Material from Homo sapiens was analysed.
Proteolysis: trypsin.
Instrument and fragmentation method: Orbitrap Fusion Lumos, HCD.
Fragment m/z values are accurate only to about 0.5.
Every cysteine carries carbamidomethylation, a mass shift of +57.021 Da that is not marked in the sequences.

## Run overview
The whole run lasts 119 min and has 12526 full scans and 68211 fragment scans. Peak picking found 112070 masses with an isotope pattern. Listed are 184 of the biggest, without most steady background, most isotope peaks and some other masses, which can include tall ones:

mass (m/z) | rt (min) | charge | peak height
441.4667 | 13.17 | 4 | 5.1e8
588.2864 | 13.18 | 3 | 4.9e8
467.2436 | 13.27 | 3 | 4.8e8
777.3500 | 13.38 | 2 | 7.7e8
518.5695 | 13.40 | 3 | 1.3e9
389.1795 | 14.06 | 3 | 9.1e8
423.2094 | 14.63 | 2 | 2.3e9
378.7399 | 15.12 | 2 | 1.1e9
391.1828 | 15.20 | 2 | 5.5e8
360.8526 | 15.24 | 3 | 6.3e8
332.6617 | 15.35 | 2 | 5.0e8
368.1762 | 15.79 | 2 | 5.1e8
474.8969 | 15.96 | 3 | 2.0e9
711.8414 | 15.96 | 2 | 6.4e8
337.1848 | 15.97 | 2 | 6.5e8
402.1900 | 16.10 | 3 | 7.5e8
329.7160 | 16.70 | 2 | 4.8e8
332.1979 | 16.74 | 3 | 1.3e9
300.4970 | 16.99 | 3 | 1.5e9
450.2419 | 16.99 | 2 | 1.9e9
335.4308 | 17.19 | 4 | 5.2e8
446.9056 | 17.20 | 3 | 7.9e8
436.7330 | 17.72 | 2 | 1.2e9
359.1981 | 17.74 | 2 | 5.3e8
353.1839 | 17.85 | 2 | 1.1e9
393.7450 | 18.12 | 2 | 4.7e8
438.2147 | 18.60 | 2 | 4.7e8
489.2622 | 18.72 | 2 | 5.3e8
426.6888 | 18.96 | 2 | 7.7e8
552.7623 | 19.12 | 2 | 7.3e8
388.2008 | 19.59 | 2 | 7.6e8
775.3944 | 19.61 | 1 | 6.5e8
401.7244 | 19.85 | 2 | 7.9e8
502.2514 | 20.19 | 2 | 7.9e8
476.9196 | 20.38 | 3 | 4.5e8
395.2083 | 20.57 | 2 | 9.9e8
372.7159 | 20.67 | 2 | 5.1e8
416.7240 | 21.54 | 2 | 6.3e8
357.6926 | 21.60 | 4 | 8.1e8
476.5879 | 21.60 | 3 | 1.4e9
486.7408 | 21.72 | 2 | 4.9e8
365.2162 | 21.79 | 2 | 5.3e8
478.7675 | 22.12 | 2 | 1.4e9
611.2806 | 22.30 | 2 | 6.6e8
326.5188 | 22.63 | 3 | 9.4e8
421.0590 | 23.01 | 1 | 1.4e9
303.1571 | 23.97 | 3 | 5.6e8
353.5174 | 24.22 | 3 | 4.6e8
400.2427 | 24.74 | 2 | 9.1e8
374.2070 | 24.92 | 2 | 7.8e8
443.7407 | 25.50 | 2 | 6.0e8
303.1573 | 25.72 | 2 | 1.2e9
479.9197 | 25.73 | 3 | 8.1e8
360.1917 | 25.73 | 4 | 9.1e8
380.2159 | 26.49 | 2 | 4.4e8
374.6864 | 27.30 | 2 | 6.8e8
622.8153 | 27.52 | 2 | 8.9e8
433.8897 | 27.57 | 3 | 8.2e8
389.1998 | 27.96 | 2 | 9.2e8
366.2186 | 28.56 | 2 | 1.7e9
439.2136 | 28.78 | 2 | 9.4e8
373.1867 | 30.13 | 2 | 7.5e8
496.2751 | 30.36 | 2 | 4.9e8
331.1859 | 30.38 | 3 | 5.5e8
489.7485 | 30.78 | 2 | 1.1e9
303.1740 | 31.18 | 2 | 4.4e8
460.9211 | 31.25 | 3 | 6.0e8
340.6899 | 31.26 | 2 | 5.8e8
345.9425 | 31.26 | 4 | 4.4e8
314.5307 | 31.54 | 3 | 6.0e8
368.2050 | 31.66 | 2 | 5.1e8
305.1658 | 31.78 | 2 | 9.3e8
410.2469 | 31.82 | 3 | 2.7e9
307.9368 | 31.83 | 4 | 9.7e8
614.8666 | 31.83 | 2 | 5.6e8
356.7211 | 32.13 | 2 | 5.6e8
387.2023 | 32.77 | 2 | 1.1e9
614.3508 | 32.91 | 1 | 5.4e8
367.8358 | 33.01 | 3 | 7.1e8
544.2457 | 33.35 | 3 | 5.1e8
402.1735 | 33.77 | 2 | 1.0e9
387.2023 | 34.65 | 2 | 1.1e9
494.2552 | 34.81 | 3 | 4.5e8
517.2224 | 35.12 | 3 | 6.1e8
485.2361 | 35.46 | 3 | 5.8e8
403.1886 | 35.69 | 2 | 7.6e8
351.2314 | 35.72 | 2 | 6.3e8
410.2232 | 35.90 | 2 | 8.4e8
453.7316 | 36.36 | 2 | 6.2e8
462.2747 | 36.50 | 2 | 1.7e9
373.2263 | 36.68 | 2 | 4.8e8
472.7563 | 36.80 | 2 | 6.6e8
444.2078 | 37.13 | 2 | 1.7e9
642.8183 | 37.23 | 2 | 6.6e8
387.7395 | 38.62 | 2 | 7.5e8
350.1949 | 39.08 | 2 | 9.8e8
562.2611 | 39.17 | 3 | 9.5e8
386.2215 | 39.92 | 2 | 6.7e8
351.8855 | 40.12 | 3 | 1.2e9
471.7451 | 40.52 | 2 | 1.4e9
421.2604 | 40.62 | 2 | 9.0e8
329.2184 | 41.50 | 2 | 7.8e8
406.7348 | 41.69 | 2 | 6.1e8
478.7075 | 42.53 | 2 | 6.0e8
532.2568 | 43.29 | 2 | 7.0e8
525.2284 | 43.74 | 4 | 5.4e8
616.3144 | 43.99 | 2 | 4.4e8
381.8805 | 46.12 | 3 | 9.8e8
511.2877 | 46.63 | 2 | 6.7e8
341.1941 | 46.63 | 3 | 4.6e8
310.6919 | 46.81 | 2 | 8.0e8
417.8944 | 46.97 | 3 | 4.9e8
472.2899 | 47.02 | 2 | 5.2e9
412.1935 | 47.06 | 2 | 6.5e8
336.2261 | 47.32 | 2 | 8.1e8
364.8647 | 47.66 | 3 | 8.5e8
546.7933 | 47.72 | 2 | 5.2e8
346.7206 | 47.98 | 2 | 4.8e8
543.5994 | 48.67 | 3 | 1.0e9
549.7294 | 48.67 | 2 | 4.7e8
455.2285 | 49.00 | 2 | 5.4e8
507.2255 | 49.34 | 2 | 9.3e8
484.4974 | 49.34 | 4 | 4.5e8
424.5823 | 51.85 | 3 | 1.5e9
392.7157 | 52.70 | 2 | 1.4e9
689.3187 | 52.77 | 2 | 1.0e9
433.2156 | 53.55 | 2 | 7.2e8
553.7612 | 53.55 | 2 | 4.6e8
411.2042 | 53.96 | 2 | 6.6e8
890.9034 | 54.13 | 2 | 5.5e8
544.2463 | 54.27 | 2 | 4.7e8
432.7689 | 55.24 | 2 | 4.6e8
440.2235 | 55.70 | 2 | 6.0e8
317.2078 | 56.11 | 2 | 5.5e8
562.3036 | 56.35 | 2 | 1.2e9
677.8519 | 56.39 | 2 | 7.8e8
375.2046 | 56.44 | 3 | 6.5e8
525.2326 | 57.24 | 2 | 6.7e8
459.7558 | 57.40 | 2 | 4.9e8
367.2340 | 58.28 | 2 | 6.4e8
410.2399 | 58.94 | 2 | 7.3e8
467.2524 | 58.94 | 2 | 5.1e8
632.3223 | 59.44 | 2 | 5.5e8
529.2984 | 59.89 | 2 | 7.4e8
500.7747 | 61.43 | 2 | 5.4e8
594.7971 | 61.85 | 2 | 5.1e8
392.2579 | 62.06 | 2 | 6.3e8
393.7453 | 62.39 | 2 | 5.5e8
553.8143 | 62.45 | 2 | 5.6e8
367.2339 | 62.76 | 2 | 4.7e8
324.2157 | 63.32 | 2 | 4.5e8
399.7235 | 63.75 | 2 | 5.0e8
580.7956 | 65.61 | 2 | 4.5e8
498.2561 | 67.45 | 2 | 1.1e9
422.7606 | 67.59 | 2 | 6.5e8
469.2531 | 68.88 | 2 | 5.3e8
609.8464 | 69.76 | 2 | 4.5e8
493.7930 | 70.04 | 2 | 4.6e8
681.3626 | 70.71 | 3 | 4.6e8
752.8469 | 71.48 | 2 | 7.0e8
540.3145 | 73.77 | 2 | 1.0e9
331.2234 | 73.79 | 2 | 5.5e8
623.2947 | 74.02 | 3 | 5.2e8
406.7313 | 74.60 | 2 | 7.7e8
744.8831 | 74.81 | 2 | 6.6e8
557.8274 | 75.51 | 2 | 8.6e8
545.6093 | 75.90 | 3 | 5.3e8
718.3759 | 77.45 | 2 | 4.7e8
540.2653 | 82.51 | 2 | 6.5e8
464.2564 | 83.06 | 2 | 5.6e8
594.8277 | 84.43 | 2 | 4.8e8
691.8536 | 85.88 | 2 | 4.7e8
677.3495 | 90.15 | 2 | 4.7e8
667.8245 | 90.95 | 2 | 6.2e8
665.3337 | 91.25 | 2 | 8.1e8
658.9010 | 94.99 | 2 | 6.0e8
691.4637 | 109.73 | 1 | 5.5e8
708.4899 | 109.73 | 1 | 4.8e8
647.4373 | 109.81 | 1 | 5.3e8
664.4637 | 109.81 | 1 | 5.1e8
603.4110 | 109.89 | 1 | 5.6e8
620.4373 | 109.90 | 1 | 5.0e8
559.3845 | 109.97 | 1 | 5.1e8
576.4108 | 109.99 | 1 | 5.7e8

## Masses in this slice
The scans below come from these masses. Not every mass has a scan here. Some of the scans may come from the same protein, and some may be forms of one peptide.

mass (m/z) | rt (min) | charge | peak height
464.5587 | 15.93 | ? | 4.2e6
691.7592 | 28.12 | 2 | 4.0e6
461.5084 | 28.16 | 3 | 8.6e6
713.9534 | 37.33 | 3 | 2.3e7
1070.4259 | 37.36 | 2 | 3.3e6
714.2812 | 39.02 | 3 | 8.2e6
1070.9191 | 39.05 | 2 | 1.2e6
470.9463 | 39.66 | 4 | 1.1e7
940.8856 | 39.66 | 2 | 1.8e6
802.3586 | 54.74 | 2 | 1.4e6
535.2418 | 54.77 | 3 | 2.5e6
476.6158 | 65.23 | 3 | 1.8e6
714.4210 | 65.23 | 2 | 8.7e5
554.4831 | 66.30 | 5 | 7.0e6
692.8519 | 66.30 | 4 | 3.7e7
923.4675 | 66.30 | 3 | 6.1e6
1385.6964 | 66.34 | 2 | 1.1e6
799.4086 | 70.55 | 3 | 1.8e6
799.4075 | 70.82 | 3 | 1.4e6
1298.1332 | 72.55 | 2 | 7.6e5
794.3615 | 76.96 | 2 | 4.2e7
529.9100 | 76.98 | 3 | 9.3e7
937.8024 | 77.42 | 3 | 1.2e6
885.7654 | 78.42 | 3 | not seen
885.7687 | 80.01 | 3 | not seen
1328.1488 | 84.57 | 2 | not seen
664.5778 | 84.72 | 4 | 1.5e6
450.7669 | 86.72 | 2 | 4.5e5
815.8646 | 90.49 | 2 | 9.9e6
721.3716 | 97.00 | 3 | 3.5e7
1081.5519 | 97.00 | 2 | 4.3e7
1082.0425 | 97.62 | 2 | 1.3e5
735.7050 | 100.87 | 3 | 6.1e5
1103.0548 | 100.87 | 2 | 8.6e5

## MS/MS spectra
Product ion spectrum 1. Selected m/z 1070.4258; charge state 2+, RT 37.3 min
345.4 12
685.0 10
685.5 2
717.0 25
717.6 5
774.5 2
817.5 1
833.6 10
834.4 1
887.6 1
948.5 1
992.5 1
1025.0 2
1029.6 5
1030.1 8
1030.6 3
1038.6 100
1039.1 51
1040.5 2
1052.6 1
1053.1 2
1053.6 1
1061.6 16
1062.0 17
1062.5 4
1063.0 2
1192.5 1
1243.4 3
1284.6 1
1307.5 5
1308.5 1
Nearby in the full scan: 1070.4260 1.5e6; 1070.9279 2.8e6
Matches:
1) [Acetyl]-SNGYEDHM[Oxidation]AEDCRGDIGR (90%)
From: ELAV-like protein 1 (ELAVL1, Q15717)
Labelled peaks:
y(3): 345.4
y(12)++: 717.0
y(7): 833.6
y(8): 948.5
p-H2O++: 1061.6
b(11): 1307.5
b(11) isotope: 1308.5

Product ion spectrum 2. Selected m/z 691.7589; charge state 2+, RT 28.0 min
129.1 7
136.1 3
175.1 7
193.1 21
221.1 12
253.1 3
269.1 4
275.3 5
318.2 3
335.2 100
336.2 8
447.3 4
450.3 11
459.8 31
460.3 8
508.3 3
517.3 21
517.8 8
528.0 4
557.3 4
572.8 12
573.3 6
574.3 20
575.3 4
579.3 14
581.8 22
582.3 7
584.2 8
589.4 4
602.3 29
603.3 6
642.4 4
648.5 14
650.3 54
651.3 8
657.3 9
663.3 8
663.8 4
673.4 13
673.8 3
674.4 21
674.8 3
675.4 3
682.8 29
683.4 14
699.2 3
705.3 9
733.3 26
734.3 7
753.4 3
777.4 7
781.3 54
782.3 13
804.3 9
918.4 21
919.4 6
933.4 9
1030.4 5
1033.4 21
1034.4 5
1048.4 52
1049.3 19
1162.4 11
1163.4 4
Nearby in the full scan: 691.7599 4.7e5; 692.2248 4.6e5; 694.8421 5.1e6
Matches:
1) GYEDHMAEDCR (99%)
From: ELAV-like protein 1 (ELAVL1, Q15717)
Labelled peaks:
imm(Y): 136.1
y(1): 175.1
a(2): 193.1
b(2): 221.1
y(2)-NH3: 318.2
y(2): 335.2
b(4)-H2O: 447.3
y(3): 450.3
y(7)++: 459.8
y(8)++: 517.3
y(9)-H2O++: 572.8
a(5): 574.3
y(4): 579.3
y(9)++: 581.8
b(5)-H2O: 584.2
b(5): 602.3
b(5) isotope: 603.3
y(5): 650.3
y(5) isotope: 651.3
y(10)++: 663.3
p-H2O++: 682.8
a(6): 705.3
b(6): 733.3
b(6) isotope: 734.3
y(6): 781.3
y(6) isotope: 782.3
b(7): 804.3
y(7): 918.4
y(7) isotope: 919.4
b(8): 933.4
b(9)-H2O: 1030.4
y(8): 1033.4
y(8) isotope: 1034.4
b(9): 1048.4
b(9) isotope: 1049.3
y(9): 1162.4
y(9) isotope: 1163.4

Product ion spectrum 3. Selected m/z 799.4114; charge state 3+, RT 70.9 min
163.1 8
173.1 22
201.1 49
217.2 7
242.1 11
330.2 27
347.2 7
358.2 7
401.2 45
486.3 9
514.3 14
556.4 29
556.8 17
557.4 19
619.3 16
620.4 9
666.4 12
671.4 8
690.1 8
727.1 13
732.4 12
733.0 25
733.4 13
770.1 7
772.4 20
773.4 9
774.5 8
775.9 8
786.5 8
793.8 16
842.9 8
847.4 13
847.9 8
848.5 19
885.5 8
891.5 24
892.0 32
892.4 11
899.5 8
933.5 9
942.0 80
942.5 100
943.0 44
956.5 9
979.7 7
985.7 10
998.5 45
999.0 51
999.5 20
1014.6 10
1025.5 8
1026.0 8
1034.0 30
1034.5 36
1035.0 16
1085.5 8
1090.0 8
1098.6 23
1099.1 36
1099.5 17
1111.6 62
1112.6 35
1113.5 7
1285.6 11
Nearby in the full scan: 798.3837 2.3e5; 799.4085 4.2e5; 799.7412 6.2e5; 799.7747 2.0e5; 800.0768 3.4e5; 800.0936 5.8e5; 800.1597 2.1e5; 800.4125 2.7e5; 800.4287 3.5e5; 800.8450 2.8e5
Matches:
1) AEEAITSFNGHKPPGSSEPITVK (99%)
From: ELAV-like protein 1 (ELAVL1, Q15717)
Labelled peaks:
a(2): 173.1
b(2): 201.1
b(3): 330.2
y(3): 347.2
b(4): 401.2
a(5): 486.3
b(5): 514.3
y(11)++: 556.4
y(5): 557.4
y(20)+++: 690.1
y(21)+++: 733.0
y(22)+++: 775.9
p-H2O+++: 793.8
y(16)++: 847.9
y(17)++: 891.5
y(9)-H2O: 899.5
y(18)++: 942.0
y(19)++: 999.0
y(10): 1014.6
y(20)++: 1034.5
y(21)++: 1098.6
y(11): 1111.6
y(11) isotope: 1112.6
b(12): 1285.6

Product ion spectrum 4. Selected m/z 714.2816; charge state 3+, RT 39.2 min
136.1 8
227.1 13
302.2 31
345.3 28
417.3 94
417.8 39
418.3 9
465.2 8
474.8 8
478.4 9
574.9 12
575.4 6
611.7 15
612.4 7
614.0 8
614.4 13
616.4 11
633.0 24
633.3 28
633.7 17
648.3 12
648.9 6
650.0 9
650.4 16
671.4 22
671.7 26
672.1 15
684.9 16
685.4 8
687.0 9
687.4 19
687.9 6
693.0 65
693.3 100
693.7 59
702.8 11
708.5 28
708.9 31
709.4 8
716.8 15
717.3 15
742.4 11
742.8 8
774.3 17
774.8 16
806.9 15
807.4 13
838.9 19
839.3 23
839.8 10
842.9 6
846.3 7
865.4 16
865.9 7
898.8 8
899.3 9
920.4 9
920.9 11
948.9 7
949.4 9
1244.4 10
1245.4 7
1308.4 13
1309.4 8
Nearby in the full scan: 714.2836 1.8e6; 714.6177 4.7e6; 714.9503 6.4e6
Matches:
1) [Carbamyl]-SNGYEDHM[Oxidation]AEDCRGDIGR (90%)
From: ELAV-like protein 1 (ELAVL1, Q15717)
Labelled peaks:
imm(Y): 136.1
b(2)-H2O: 227.1
b(3): 302.2
y(3): 345.3
y(7)++: 417.3
b(4): 465.2
y(8)++: 474.8
y(12)+++: 478.4
y(10)++: 574.9
y(15)+++: 614.0
y(16)+++: 633.3
y(11)++: 648.3
y(17)+++: 671.4
y(12)++: 716.8
y(13)++: 774.3
y(14)++: 839.3
b(7): 846.3
b(15)++: 899.3
y(15)++: 920.4
y(16)++: 949.4
b(11): 1308.4
b(11) isotope: 1309.4

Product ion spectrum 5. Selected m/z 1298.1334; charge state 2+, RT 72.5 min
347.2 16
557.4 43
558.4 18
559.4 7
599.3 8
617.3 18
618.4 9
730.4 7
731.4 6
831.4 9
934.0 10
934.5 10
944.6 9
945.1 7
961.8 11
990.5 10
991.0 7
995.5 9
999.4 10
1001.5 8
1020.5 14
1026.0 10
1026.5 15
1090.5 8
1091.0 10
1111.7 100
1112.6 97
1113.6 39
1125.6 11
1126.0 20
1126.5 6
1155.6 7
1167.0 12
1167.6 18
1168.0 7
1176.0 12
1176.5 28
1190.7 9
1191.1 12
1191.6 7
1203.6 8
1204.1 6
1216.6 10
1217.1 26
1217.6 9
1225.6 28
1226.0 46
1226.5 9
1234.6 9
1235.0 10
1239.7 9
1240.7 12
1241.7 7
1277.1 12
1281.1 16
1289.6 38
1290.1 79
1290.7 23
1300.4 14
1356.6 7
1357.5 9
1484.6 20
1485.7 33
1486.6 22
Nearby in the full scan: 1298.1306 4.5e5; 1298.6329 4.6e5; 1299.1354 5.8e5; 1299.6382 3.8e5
Matches:
1) SEAEEAITSFN[Ammonia-loss]GHKPPGSSEPITVK (35%)
2) another sequence or form (65%)
From: ELAV-like protein 1 (ELAVL1, Q15717), if the peptide is right
Labelled peaks:
y(3): 347.2
y(5): 557.4
y(5) isotope: 558.4
b(6)-H2O: 599.3
b(6): 617.3
b(6) isotope: 618.4
b(7): 730.4
b(8): 831.4
y(21)++: 1090.5
y(11): 1111.7
y(12): 1239.7
b(13): 1356.6
b(14): 1484.6

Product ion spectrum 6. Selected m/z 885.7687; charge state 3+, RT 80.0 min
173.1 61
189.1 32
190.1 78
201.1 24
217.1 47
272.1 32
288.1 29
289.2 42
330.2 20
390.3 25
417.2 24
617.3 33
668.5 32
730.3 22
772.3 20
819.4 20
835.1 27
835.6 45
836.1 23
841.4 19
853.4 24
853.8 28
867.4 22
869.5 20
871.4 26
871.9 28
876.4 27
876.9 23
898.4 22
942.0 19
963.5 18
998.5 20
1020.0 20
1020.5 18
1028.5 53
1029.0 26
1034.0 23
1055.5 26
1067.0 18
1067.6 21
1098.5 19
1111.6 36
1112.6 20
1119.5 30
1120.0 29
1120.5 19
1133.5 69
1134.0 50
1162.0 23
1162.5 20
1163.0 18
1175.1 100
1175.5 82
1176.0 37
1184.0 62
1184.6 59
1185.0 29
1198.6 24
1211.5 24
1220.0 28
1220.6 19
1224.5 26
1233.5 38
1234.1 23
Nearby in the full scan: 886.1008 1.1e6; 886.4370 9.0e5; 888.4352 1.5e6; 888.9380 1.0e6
Matches: no confident match

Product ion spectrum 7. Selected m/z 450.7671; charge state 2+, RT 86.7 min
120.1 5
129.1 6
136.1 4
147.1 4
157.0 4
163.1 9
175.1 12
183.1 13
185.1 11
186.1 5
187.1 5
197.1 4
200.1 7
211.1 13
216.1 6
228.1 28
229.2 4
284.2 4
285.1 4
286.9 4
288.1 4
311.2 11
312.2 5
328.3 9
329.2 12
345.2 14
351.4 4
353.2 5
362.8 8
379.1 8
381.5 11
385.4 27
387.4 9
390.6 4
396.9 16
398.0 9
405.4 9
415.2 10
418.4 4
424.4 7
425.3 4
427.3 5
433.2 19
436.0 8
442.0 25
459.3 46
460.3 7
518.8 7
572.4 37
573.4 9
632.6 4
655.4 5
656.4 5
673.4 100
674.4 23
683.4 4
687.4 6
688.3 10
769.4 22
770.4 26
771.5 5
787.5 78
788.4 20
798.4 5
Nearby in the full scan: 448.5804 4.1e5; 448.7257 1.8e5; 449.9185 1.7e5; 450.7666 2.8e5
Matches:
1) INTLNGLR (99%)
From: ELAV-like protein 1 (ELAVL1, Q15717) (or a close relative)
Labelled peaks:
y(1)-H2O: 157.0
y(1): 175.1
a(2): 200.1
b(2)-NH3: 211.1
b(2): 228.1
y(2): 288.1
b(3)-H2O: 311.2
y(3)-NH3 or y(6)-H2O++: 328.3
b(3): 329.2
y(3): 345.2
p-H2O++: 442.0
y(4): 459.3
y(4) isotope: 460.3
y(5): 572.4
y(5) isotope: 573.4
y(6)-H2O: 655.4
y(6)-NH3: 656.4
y(6): 673.4
y(6) isotope: 674.4
y(7)-H2O: 769.4
y(7)-NH3: 770.4
y(7)-NH3 isotope: 771.5
y(7): 787.5
y(7) isotope: 788.4

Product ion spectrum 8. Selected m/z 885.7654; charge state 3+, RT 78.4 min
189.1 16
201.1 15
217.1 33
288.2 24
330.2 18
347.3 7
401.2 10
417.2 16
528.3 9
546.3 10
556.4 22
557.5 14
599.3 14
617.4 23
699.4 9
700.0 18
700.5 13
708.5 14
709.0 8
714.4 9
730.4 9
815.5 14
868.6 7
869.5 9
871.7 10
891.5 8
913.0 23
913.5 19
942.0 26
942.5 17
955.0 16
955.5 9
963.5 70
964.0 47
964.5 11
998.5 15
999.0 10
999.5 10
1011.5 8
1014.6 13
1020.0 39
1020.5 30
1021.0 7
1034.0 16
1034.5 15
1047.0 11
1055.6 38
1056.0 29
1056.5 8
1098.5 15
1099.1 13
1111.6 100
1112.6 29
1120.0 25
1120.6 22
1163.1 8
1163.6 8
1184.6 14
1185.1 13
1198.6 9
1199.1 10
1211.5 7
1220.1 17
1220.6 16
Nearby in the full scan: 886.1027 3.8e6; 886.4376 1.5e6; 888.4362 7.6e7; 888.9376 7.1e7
Compared with scan 3, this peptide measures about 259.06 Da heavier. Shared peaks include scan 3's y(3), y(10), y(11) and y(11)++.
Matches:
1) SEAEEAITSFNGHK[Carbamyl]PPGSSEPITVK (65%)
2) another sequence or form (35%)
From: ELAV-like protein 1 (ELAVL1, Q15717), if the peptide is right
Labelled peaks:
a(2): 189.1
b(2): 217.1
b(3): 288.2
y(3)-NH3: 330.2
y(3): 347.3
b(4): 417.2
b(5)-H2O: 528.3
b(5): 546.3
y(11)++: 556.4
b(6)-H2O or b(17)+++: 599.3
b(6): 617.4
b(7): 730.4
y(16)++: 869.5
y(17)++: 913.0
b(18)++: 942.0
y(18)++: 963.5
y(10): 1014.6
y(19)++: 1020.0
y(20)++: 1055.6
b(21)++: 1098.5
y(11): 1111.6
y(11) isotope: 1112.6
y(21)++: 1120.0
y(22)++: 1184.6
y(23)++: 1220.1

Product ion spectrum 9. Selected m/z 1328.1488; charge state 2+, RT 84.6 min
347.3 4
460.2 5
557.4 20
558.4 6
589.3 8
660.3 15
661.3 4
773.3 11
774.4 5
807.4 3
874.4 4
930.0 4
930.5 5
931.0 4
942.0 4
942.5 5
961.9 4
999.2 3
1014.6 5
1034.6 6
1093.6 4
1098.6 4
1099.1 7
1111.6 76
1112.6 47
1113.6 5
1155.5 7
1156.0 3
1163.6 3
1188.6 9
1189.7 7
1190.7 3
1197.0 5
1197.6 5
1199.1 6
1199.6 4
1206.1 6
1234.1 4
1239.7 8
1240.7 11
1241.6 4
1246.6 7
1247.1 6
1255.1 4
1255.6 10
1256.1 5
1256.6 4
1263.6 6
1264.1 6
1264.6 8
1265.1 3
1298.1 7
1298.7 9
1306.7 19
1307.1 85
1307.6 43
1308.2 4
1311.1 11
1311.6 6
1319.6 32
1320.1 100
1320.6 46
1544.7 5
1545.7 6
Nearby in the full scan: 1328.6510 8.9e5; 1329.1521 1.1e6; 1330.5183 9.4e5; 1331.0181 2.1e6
Compared with scan 3, the neutral mass is about 259.07 Da heavier. Shared peaks include scan 3's y(3), y(5), y(10) and y(11). Moved by the same mass: that scan's b(2) to 460.2 (b(4) here), b(3) to 589.3 (b(5) here), b(4) to 660.3 (b(6) here), b(5) to 773.3 (b(7) here), b(12) to 1544.7 (b(14) here).
Matches:
1) [Carbamyl]-SEAEEAITSFNGHKPPGSSEPITVK (75%)
2) another sequence or form (25%)
From: ELAV-like protein 1 (ELAVL1, Q15717), if the peptide is right
Labelled peaks:
y(3): 347.3
b(4): 460.2
y(5): 557.4
y(5) isotope: 558.4
b(5): 589.3
b(6): 660.3
b(6) isotope: 661.3
b(7): 773.3
b(7) isotope: 774.4
b(8): 874.4
y(10): 1014.6
y(11)-H2O: 1093.6
y(11): 1111.6
y(11) isotope: 1112.6
y(12): 1239.7
b(24)++: 1255.6
p-H2O++: 1319.6
p-NH3++: 1320.1
b(14): 1544.7

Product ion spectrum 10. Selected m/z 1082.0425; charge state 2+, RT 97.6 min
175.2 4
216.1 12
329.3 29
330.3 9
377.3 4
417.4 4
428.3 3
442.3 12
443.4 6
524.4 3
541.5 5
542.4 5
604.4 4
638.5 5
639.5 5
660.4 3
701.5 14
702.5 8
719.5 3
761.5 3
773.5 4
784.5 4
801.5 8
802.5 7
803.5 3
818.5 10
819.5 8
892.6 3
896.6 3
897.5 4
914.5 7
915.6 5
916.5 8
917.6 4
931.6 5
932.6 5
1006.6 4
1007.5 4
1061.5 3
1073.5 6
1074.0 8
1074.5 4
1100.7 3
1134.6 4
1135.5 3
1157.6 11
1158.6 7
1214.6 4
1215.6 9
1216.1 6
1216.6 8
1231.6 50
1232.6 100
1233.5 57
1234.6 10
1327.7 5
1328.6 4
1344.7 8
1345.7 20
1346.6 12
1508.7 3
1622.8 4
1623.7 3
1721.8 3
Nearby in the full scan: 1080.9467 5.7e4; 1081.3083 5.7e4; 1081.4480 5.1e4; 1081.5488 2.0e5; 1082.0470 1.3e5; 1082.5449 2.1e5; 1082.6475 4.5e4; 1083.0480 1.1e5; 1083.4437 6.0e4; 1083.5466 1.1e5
Matches:
1) TNLIVNYLPQ[Deamidated]NMTQDELR (40%)
2) TNLIVNYLPQN[Deamidated]MTQDELR (30%)
3) TNLIVN[Deamidated]YLPQNMTQDELR (20%)
The doubt is over which residue is modified.
From: ELAV-like protein 1 (ELAVL1, Q15717)
Labelled peaks, taking the likeliest candidate:
y(1): 175.2
b(2): 216.1
b(3): 329.3
y(3): 417.4
b(4): 442.3
b(5)-NH3: 524.4
b(5): 541.5
b(6)-NH3: 638.5
y(5): 660.4
y(6): 761.5
b(7)-NH3: 801.5
b(7): 818.5
y(7): 892.6
b(8)-NH3: 914.5
b(8): 931.6
y(8): 1006.6
b(10): 1157.6
b(10) isotope: 1158.6
y(10)-H2O: 1214.6
y(10)-NH3: 1215.6
y(10): 1232.6
y(10) isotope: 1233.5
y(11)-H2O: 1327.7
y(11): 1345.7
y(11) isotope: 1346.6
y(12): 1508.7
y(13): 1622.8
y(13) isotope: 1623.7
y(14): 1721.8

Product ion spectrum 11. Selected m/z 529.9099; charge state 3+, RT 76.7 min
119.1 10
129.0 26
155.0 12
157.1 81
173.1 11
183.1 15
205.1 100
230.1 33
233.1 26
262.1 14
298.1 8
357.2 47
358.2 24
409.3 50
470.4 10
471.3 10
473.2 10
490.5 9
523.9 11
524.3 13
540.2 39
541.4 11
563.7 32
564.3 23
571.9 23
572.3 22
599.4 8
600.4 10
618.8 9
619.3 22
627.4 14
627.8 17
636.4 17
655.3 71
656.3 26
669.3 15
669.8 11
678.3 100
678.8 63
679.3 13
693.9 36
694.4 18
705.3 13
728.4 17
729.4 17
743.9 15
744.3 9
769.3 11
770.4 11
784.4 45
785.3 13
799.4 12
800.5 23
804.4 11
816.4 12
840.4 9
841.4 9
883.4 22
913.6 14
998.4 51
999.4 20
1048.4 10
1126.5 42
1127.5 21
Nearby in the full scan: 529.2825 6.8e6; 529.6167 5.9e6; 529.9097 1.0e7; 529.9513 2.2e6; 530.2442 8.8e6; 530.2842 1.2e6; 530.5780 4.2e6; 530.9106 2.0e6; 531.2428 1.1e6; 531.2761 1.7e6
Matches:
1) TMTQKDVEDMFSR (99%)
From: ELAV-like protein 1 (ELAVL1, Q15717)
Labelled peaks:
y(1)-H2O: 157.1
a(2): 205.1
b(2): 233.1
y(2): 262.1
y(3): 409.3
p-H2O+++: 523.9
y(4): 540.2
y(4) isotope: 541.4
y(9)++: 563.7
b(5)-H2O: 572.3
y(10)++: 627.8
y(5): 655.3
y(5) isotope: 656.3
y(11)++: 678.3
b(6): 705.3
y(12)++: 743.9
y(6): 784.4
y(6) isotope: 785.3
b(7): 804.4
y(7): 883.4
y(8): 998.4
y(8) isotope: 999.4
b(9): 1048.4
y(9): 1126.5
y(9) isotope: 1127.5

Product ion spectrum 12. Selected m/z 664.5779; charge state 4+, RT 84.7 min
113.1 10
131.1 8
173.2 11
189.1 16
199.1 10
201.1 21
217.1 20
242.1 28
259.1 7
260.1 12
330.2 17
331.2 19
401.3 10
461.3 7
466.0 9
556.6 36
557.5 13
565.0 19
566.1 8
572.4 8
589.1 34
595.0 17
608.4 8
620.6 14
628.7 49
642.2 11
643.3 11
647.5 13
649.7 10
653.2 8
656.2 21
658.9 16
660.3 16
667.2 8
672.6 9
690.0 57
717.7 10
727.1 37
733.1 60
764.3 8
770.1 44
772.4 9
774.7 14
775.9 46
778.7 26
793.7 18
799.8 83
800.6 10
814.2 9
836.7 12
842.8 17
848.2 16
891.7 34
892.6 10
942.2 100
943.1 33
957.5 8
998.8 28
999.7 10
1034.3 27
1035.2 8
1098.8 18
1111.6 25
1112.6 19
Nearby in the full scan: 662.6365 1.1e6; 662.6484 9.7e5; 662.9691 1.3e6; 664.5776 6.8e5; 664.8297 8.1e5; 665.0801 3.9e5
Relative to scan 3, this peptide measures about 259.07 Da heavier. Shared peaks include scan 3's y(11), y(11)++, y(16)++, y(17)++, y(19)++, y(20)++, y(20)+++ and y(22)+++. Moved by the same mass: scan 3's b(3) to 589.1 (b(5) here).
Matches:
1) [Carbamyl]-SEAEEAITSFNGHKPPGSSEPITVK (60%)
2) another sequence or form (40%)
From: ELAV-like protein 1 (ELAVL1, Q15717), if the peptide is right
Labelled peaks:
b(1): 131.1
b(2)-H2O: 242.1
b(2): 260.1
y(3)-NH3: 330.2
b(3): 331.2
y(11)++: 556.6
b(5): 589.1
y(12)++: 620.6
y(18)+++ or b(18)+++: 628.7
b(6)-H2O: 642.2
y(20)+++: 690.0
y(14)++: 717.7
y(21)+++ or b(21)+++: 733.1
y(15)++: 774.7
y(22)+++: 775.9
y(23)+++: 799.8
y(24)+++: 842.8
y(16)++: 848.2
y(17)++: 891.7
y(18)++ or b(18)++: 942.2
y(19)++: 998.8
y(20)++: 1034.3
y(21)++ or b(21)++: 1098.8
y(11): 1111.6
y(11) isotope: 1112.6

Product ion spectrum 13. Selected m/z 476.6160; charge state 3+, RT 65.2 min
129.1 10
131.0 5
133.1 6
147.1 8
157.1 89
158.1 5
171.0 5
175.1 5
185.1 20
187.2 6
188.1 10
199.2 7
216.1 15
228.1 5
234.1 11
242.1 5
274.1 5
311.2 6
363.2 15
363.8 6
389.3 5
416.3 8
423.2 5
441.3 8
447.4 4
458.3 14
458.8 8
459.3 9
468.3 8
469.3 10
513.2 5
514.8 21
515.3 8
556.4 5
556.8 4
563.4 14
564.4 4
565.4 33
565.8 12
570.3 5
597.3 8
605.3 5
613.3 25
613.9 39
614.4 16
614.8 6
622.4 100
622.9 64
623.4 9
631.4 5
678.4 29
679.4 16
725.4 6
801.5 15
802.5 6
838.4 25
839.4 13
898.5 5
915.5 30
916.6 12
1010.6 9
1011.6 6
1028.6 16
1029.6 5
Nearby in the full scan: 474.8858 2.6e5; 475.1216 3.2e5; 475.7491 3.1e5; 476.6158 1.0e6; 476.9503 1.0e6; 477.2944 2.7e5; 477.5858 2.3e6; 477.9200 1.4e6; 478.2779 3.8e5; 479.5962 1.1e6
Matches:
1) AINTLNGLRLQSK (99%)
From: ELAV-like protein 1 (ELAVL1, Q15717)
Labelled peaks:
y(1)-H2O: 129.1
y(1): 147.1
a(2): 157.1
b(2): 185.1
y(2)-H2O: 216.1
y(2): 234.1
y(6)-H2O++: 363.8
y(8)++ or y(4)-NH3: 458.3
b(9)-H2O++: 468.3
b(5): 513.2
y(9)++: 514.8
y(10)-H2O++: 556.4
y(10)++: 565.4
y(5)-H2O or y(11)-H2O++: 613.3
y(11)++: 622.4
y(5): 631.4
y(7): 801.5
y(7) isotope: 802.5
y(8)-NH3: 898.5
y(8): 915.5
y(8) isotope: 916.6
y(9)-H2O: 1010.6
y(9): 1028.6
y(9) isotope: 1029.6

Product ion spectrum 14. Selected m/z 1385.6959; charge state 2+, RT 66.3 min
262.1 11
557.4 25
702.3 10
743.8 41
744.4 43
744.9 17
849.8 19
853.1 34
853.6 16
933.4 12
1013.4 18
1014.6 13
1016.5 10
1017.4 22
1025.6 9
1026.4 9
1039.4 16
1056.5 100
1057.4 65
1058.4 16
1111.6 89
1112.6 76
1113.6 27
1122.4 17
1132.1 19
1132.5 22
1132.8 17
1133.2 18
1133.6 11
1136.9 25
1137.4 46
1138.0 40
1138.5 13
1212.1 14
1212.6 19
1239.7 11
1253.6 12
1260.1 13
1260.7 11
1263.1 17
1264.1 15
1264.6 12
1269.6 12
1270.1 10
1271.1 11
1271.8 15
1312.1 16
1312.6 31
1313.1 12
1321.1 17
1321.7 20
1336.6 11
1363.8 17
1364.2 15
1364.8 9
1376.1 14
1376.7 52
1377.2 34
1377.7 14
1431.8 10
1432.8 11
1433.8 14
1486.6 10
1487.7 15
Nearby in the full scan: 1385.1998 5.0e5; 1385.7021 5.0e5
Matches:
1) RSEAEEAITSFN[Deamidated]GHKPPGSSEPITVK as its M+1 isotope (70%)
2) another sequence or form (30%)
From: ELAV-like protein 1 (ELAVL1, Q15717), if the peptide is right
Labelled peaks:
y(5): 557.4
b(6): 702.3
b(10)-H2O: 1056.5
b(10)-H2O isotope: 1057.4
y(11): 1111.6
y(11) isotope: 1112.6
y(12): 1239.7
b(25)++: 1312.6
b(12): 1336.6
p-H2O++: 1376.1
y(14): 1433.8

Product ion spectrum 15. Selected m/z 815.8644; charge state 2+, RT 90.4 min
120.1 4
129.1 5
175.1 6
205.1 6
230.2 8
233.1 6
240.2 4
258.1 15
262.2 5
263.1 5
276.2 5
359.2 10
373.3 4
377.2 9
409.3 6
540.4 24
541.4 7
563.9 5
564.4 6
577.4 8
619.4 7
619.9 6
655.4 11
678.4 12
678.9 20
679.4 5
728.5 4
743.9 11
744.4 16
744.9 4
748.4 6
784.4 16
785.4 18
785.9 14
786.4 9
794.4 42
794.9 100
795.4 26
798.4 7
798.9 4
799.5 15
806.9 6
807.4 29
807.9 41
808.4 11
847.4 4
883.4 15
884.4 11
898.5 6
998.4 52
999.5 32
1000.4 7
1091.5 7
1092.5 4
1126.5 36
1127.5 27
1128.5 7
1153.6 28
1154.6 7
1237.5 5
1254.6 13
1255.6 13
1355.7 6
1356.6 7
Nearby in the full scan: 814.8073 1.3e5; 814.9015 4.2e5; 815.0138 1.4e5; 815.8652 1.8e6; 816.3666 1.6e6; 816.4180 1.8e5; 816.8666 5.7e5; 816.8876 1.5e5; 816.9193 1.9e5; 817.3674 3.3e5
Against scan 11, this peptide measures about 43.01 Da heavier. Recurring here: scan 11's y(5), y(6), y(7), y(8), y(9), y(9)++, y(11)++ and y(12)++. Shifted by that mass: scan 11's b(2) to 276.2, b(6) to 748.4, b(7) to 847.4, b(9) to 1091.5.
Matches:
1) [Carbamyl]-TMTQKDVEDMFSR (85%)
2) another sequence or form (15%)
From: ELAV-like protein 1 (ELAVL1, Q15717)
Labelled peaks:
imm(F): 120.1
y(1): 175.1
b(2)-H2O: 258.1
y(2): 262.2
b(2): 276.2
b(3)-H2O: 359.2
b(3): 377.2
y(3): 409.3
y(4): 540.4
y(4) isotope: 541.4
y(9)++: 563.9
y(5): 655.4
y(11)++: 678.4
y(12)++: 743.9
b(6): 748.4
y(6): 784.4
p-H2O++: 806.9
b(7): 847.4
y(7): 883.4
y(7) isotope: 884.4
y(8): 998.4
y(8) isotope: 999.5
b(9): 1091.5
b(9) isotope: 1092.5
y(9): 1126.5
y(9) isotope: 1127.5
y(10)-NH3: 1237.5
y(10): 1254.6
y(11): 1355.7

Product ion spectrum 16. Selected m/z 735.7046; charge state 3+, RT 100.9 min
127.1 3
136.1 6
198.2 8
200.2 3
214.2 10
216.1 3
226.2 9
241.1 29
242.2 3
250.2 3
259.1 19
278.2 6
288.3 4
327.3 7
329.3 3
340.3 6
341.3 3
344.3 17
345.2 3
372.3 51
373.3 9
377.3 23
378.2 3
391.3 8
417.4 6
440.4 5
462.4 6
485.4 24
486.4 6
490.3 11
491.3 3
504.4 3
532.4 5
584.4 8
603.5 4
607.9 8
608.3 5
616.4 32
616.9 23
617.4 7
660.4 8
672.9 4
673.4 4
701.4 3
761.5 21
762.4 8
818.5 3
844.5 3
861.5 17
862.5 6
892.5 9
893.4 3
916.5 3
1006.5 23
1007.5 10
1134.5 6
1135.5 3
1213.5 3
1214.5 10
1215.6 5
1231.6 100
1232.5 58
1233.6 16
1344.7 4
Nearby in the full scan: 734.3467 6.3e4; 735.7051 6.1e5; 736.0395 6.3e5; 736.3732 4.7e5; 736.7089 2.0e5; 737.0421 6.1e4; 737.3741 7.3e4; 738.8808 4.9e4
Matches:
1) [Carbamyl]-TNLIVNYLPQNMTQDELR (90%)
From: ELAV-like protein 1 (ELAVL1, Q15717)
Labelled peaks:
imm(Y): 136.1
b(2)-H2O: 241.1
b(2): 259.1
y(2): 288.3
a(3): 344.3
b(3): 372.3
b(3) isotope: 373.3
y(3): 417.4
b(4): 485.4
b(4) isotope: 486.4
y(4): 532.4
b(5): 584.4
y(10)++: 616.4
y(5): 660.4
y(11)++: 672.9
y(6): 761.5
y(6) isotope: 762.4
b(7)-NH3: 844.5
b(7): 861.5
b(7) isotope: 862.5
y(7): 892.5
y(7) isotope: 893.4
y(8): 1006.5
y(8) isotope: 1007.5
y(9): 1134.5
y(9) isotope: 1135.5
y(10)-NH3: 1214.5
y(10)-NH3 isotope: 1215.6
y(10): 1231.6
y(10) isotope: 1232.5
y(11): 1344.7

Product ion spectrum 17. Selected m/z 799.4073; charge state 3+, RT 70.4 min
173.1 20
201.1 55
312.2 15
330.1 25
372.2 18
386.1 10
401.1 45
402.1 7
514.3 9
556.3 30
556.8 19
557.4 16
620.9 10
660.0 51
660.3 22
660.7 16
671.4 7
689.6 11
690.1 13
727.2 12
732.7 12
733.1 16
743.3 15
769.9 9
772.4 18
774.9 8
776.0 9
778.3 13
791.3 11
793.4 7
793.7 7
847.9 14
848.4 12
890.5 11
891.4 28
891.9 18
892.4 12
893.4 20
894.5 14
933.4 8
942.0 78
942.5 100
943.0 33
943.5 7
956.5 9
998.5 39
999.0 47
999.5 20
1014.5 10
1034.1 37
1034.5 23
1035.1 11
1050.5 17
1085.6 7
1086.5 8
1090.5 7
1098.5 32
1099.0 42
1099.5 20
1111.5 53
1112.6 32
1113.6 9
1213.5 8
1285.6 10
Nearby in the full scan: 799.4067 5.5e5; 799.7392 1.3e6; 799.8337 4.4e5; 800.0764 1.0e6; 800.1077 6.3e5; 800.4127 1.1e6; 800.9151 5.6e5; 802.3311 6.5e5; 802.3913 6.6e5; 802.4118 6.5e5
The same precursor as scan 3. Recurring here: that scan's y(11)++, y(16)++, y(17)++, y(18)++, y(19)++, y(20)++, y(21)++ and y(22)+++.
Matches:
1) AEEAITSFNGHKPPGSSEPITVK (90%)
From: ELAV-like protein 1 (ELAVL1, Q15717)
Labelled peaks:
a(2): 173.1
b(2): 201.1
b(3)-H2O: 312.2
b(3): 330.1
b(4): 401.1
b(4) isotope: 402.1
b(5): 514.3
y(11)++: 556.3
y(15)++: 774.9
y(22)+++: 776.0
p-H2O+++: 793.7
y(16)++: 847.9
y(17)++: 891.4
y(18)++: 942.5
y(19)++: 999.0
y(10): 1014.5
y(20)++: 1034.1
y(21)++: 1099.0
y(11): 1111.5
y(11) isotope: 1112.6
b(12): 1285.6

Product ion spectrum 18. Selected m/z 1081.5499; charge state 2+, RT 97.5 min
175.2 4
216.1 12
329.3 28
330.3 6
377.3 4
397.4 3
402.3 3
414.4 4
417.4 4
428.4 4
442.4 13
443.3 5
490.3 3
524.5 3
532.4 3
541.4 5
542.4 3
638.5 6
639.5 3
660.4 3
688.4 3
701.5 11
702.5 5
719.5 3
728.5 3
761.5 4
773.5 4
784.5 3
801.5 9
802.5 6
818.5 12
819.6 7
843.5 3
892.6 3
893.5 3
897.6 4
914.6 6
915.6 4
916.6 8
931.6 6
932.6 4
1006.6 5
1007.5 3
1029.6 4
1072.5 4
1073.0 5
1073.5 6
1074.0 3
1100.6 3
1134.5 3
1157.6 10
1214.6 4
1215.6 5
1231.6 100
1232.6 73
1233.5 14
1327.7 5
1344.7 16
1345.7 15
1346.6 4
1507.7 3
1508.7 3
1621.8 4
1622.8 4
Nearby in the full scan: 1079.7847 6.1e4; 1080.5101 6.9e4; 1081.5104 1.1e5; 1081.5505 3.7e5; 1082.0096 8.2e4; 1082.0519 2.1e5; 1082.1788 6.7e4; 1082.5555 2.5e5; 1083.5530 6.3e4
Against scan 16, the neutral mass is about 43.01 Da lighter. Shared peaks include that scan's y(4), y(5), y(6), y(7), y(8), y(9), y(10) and y(11). Shifted by that mass: scan 16's b(2) to 216.1, b(3) to 329.3, b(4) to 442.4, b(5) to 541.4, b(7) to 818.5.
Matches:
1) TNLIVNYLPQNMTQDELR (99%)
From: ELAV-like protein 1 (ELAVL1, Q15717)
Labelled peaks:
y(1): 175.2
b(2): 216.1
b(3): 329.3
a(4): 414.4
y(3): 417.4
b(4): 442.4
b(4) isotope: 443.3
b(5)-NH3: 524.5
y(4): 532.4
b(5): 541.4
b(6)-NH3: 638.5
b(6)-NH3 isotope: 639.5
y(5): 660.4
y(6): 761.5
b(7)-NH3: 801.5
b(7)-NH3 isotope: 802.5
b(7): 818.5
b(7) isotope: 819.6
y(7): 892.6
b(8)-NH3: 914.6
b(8)-NH3 isotope: 915.6
b(8): 931.6
b(8) isotope: 932.6
y(8): 1006.6
y(8) isotope: 1007.5
y(9): 1134.5
y(10)-NH3: 1214.6
y(10): 1231.6
y(10) isotope: 1232.6
y(11)-NH3: 1327.7
y(11): 1344.7
y(11) isotope: 1345.7
y(12): 1507.7
y(12) isotope: 1508.7
y(13): 1621.8
y(13) isotope: 1622.8

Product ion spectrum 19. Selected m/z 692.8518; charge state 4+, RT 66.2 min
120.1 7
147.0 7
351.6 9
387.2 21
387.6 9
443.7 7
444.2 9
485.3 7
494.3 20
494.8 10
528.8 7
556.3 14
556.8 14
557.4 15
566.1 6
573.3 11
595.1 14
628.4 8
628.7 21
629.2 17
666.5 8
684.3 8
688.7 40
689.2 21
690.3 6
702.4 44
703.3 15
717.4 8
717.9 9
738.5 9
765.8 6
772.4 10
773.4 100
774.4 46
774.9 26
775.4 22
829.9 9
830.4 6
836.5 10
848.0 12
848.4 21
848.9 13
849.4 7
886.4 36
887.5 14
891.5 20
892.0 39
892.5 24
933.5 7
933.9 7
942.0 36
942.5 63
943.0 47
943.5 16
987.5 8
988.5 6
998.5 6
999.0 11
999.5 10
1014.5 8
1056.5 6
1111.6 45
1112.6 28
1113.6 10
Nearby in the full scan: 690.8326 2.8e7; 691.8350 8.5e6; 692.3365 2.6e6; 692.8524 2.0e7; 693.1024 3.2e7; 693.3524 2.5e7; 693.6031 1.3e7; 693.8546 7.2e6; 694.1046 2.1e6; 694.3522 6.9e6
Relative to scan 3, the neutral mass is about 372.17 Da heavier. The peaks in common include that scan's y(5), y(10), y(11) and y(18)++. Moved by the same mass: that scan's b(2) to 573.3 (b(5) here), b(3) to 702.4 (b(6) here), b(5) to 886.4 (b(8) here).
Matches:
1) RSEAEEAITSFNGHKPPGSSEPITVK (99%)
From: ELAV-like protein 1 (ELAVL1, Q15717)
Labelled peaks:
imm(F): 120.1
y(1): 147.0
b(6)++: 351.6
b(7)++ or y(7)++: 387.2
b(8)++: 443.7
b(4): 444.2
b(9)++: 494.3
y(11)++ or b(5)-NH3: 556.3
y(5): 557.4
b(5): 573.3
y(18)+++: 628.4
b(6)-H2O: 684.3
y(13)++ or b(20)-H2O+++: 689.2
b(6): 702.4
b(6) isotope: 703.3
y(14)++: 717.4
b(7) or y(7): 773.4
y(15)++: 774.9
y(16)++: 848.4
b(8): 886.4
b(8) isotope: 887.5
y(17)++: 892.0
y(18)++: 942.5
b(9): 987.5
b(9) isotope: 988.5
y(10): 1014.5
b(10)-H2O: 1056.5
y(11): 1111.6
y(11) isotope: 1112.6

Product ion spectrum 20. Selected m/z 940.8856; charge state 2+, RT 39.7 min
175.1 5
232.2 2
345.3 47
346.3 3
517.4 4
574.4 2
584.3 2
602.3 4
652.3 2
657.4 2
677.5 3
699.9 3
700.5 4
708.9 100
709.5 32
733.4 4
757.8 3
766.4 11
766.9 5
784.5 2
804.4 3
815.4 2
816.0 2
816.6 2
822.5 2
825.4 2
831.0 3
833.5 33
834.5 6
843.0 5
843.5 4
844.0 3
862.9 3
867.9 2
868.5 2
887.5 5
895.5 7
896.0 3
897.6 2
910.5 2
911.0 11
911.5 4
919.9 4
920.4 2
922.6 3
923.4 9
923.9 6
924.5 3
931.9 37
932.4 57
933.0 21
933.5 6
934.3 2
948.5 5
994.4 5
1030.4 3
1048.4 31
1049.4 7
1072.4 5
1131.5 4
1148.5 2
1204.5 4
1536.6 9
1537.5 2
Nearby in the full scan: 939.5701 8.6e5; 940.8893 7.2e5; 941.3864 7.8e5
Against scan 2, this peptide measures about 498.25 Da heavier. The peaks in common include that scan's b(5), b(6), b(7), b(9) and y(1). Moved by the same mass, divided by the ion's charge: scan 2's y(2) to 833.5 (y(7) here), y(3) to 948.5 (y(8) here), y(5) to 1148.5 (y(10) here), y(7)++ to 708.9 (y(12)++ here), y(8)++ to 766.4 (y(13)++ here).
Matches:
1) GYEDHMAEDCRGDIGR (99%)
From: ELAV-like protein 1 (ELAVL1, Q15717)
Labelled peaks:
y(1): 175.1
y(2): 232.2
y(3): 345.3
y(5): 517.4
a(5): 574.4
b(5)-H2O: 584.3
b(5): 602.3
y(12)++: 708.9
b(6): 733.4
y(13)++: 766.4
b(7): 804.4
y(7)-H2O: 815.4
y(14)++: 831.0
y(7): 833.5
y(7) isotope: 834.5
p-H2O++: 931.9
y(8): 948.5
b(9)-H2O: 1030.4
b(9): 1048.4
b(9) isotope: 1049.4
y(10)-NH3: 1131.5
y(10): 1148.5
b(13): 1536.6
b(13) isotope: 1537.5

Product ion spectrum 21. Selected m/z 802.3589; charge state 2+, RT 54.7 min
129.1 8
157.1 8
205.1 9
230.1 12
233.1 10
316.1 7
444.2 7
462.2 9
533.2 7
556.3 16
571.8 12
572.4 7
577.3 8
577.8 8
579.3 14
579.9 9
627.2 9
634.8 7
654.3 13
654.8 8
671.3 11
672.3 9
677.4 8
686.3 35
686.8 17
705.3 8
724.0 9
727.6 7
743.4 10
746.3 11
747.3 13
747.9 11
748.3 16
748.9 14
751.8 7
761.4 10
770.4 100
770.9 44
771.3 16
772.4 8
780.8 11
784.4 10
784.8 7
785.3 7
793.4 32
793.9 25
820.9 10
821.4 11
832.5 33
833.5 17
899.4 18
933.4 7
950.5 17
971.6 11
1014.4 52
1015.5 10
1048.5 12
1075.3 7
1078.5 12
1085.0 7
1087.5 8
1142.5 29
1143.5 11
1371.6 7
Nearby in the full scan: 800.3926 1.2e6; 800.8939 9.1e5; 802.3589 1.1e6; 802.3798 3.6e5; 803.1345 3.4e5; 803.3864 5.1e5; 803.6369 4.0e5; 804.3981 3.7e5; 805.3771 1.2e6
Relative to scan 11, this peptide measures about 16.00 Da heavier. The peaks in common include that scan's b(2), b(6) and b(9). Moved by the same mass: scan 11's y(4) to 556.3, y(5) to 671.3, y(7) to 899.4, y(8) to 1014.4, y(9) to 1142.5.
Matches:
1) TMTQKDVEDM[Oxidation]FSR (99%)
From: ELAV-like protein 1 (ELAVL1, Q15717)
Labelled peaks:
y(1)-H2O: 157.1
a(2): 205.1
b(2): 233.1
b(3)-H2O: 316.1
b(4)-H2O: 444.2
b(4): 462.2
y(4): 556.3
y(9)++: 571.8
b(5)-H2O: 572.4
y(5)-NH3: 654.3
y(5): 671.3
y(11)++: 686.3
b(6): 705.3
y(12)++: 751.8
p-H2O++: 793.4
y(7): 899.4
b(8): 933.4
y(8): 1014.4
y(8) isotope: 1015.5
b(9): 1048.5
y(9): 1142.5
y(9) isotope: 1143.5
y(11): 1371.6

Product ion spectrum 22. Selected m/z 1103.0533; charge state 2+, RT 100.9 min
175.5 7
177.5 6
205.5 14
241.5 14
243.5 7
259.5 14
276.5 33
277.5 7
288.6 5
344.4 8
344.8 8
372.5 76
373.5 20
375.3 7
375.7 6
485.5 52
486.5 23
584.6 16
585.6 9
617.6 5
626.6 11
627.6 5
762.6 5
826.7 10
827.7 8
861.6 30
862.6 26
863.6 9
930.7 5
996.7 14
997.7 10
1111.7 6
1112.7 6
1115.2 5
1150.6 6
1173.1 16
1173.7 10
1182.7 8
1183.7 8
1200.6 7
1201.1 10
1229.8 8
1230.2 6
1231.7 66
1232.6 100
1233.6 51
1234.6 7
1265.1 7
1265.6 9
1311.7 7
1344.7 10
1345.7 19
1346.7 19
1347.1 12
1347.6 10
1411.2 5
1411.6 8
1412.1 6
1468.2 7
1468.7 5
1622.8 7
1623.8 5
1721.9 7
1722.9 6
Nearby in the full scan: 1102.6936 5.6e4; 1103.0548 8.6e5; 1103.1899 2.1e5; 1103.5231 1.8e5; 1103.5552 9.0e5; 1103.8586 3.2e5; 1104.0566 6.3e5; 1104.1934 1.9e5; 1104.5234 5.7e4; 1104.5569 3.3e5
Matches:
1) [Carbamyl]-TNLIVNYLPQNMTQDELR (40%)
2) another sequence or form (60%)
From: ELAV-like protein 1 (ELAVL1, Q15717), if the peptide is right
Labelled peaks:
y(1): 175.5
b(2)-H2O: 241.5
b(2): 259.5
y(2): 288.6
a(3): 344.4
b(3): 372.5
b(3) isotope: 373.5
b(4): 485.5
b(4) isotope: 486.5
b(5): 584.6
b(7): 861.6
b(10)-NH3: 1182.7
b(10)-NH3 isotope: 1183.7
y(10): 1231.7
y(11): 1344.7

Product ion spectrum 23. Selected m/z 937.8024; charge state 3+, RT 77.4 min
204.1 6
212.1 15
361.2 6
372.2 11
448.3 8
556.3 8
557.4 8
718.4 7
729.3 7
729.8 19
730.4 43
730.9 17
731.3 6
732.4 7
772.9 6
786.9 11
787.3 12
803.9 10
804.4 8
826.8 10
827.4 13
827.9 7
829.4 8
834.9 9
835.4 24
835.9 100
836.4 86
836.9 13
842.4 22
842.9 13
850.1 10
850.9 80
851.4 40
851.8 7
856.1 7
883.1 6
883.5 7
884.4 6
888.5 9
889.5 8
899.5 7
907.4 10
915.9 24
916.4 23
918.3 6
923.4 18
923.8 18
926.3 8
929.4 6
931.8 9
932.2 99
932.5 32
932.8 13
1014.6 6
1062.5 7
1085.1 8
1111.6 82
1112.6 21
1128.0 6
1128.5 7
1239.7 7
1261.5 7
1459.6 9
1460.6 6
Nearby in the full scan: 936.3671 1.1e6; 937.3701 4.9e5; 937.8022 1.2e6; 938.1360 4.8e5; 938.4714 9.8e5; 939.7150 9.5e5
Matches: unassigned

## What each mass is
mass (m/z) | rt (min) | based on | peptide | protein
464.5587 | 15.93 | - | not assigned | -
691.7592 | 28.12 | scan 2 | GYEDHMAEDCR | ELAVL1
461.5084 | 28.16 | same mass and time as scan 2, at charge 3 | GYEDHMAEDCR | ELAVL1
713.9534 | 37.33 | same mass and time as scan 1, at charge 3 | [Acetyl]-SNGYEDHM[Oxidation]AEDCRGDIGR | ELAVL1
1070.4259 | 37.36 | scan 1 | [Acetyl]-SNGYEDHM[Oxidation]AEDCRGDIGR | ELAVL1
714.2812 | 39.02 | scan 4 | [Carbamyl]-SNGYEDHM[Oxidation]AEDCRGDIGR | ELAVL1
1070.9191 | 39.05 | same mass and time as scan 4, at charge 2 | [Carbamyl]-SNGYEDHM[Oxidation]AEDCRGDIGR | ELAVL1
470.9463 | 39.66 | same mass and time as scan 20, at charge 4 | GYEDHMAEDCRGDIGR | ELAVL1
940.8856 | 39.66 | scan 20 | GYEDHMAEDCRGDIGR | ELAVL1
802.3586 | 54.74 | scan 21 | TMTQKDVEDM[Oxidation]FSR | ELAVL1
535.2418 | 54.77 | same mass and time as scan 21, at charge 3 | TMTQKDVEDM[Oxidation]FSR | ELAVL1
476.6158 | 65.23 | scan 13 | AINTLNGLRLQSK | ELAVL1
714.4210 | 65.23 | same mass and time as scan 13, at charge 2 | AINTLNGLRLQSK | ELAVL1
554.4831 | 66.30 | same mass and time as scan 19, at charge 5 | RSEAEEAITSFNGHKPPGSSEPITVK | ELAVL1
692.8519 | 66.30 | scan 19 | RSEAEEAITSFNGHKPPGSSEPITVK | ELAVL1
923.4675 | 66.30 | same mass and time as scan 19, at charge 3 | RSEAEEAITSFNGHKPPGSSEPITVK | ELAVL1
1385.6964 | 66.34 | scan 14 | RSEAEEAITSFN[Deamidated]GHKPPGSSEPITVK as its M+1 isotope (uncertain) | ELAVL1, if the peptide is right
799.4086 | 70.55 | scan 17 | AEEAITSFNGHKPPGSSEPITVK | ELAVL1
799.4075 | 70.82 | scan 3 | AEEAITSFNGHKPPGSSEPITVK | ELAVL1
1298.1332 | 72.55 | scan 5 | SEAEEAITSFN[Ammonia-loss]GHKPPGSSEPITVK (only a guess) | ELAVL1, if the peptide is right
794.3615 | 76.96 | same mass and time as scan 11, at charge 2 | TMTQKDVEDMFSR | ELAVL1
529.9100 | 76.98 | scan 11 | TMTQKDVEDMFSR | ELAVL1
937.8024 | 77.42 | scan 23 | not assigned | -
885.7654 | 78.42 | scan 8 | SEAEEAITSFNGHK[Carbamyl]PPGSSEPITVK (uncertain) | ELAVL1, if the peptide is right
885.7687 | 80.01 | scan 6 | not assigned | -
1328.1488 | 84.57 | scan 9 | [Carbamyl]-SEAEEAITSFNGHKPPGSSEPITVK (uncertain) | ELAVL1, if the peptide is right
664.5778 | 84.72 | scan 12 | [Carbamyl]-SEAEEAITSFNGHKPPGSSEPITVK (uncertain) | ELAVL1, if the peptide is right
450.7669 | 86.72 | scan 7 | INTLNGLR | ELAVL1 (or a close relative)
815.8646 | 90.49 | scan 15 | [Carbamyl]-TMTQKDVEDMFSR | ELAVL1
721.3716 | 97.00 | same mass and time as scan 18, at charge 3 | TNLIVNYLPQNMTQDELR | ELAVL1
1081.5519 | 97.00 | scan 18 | TNLIVNYLPQNMTQDELR | ELAVL1
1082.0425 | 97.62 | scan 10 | TNLIVNYLPQ[Deamidated]NMTQDELR (site uncertain) | ELAVL1
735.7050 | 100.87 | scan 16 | [Carbamyl]-TNLIVNYLPQNMTQDELR | ELAVL1
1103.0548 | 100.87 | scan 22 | [Carbamyl]-TNLIVNYLPQNMTQDELR (only a guess) | ELAVL1, if the peptide is right

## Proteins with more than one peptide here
- Scans 1, 2, 3, 4, 7, 10, 11, 13, 15, 16, 17, 18, 19, 20 and 21: 9 peptides of ELAV-like protein 1 (ELAVL1, Q15717). These scans cover residues 2-37, 77-89, 116-128 and 157-182 of its 326 residues. 1 of the peptides could also come from a close relative. Scans 5, 8, 9, 12, 14 and 22 may belong here too.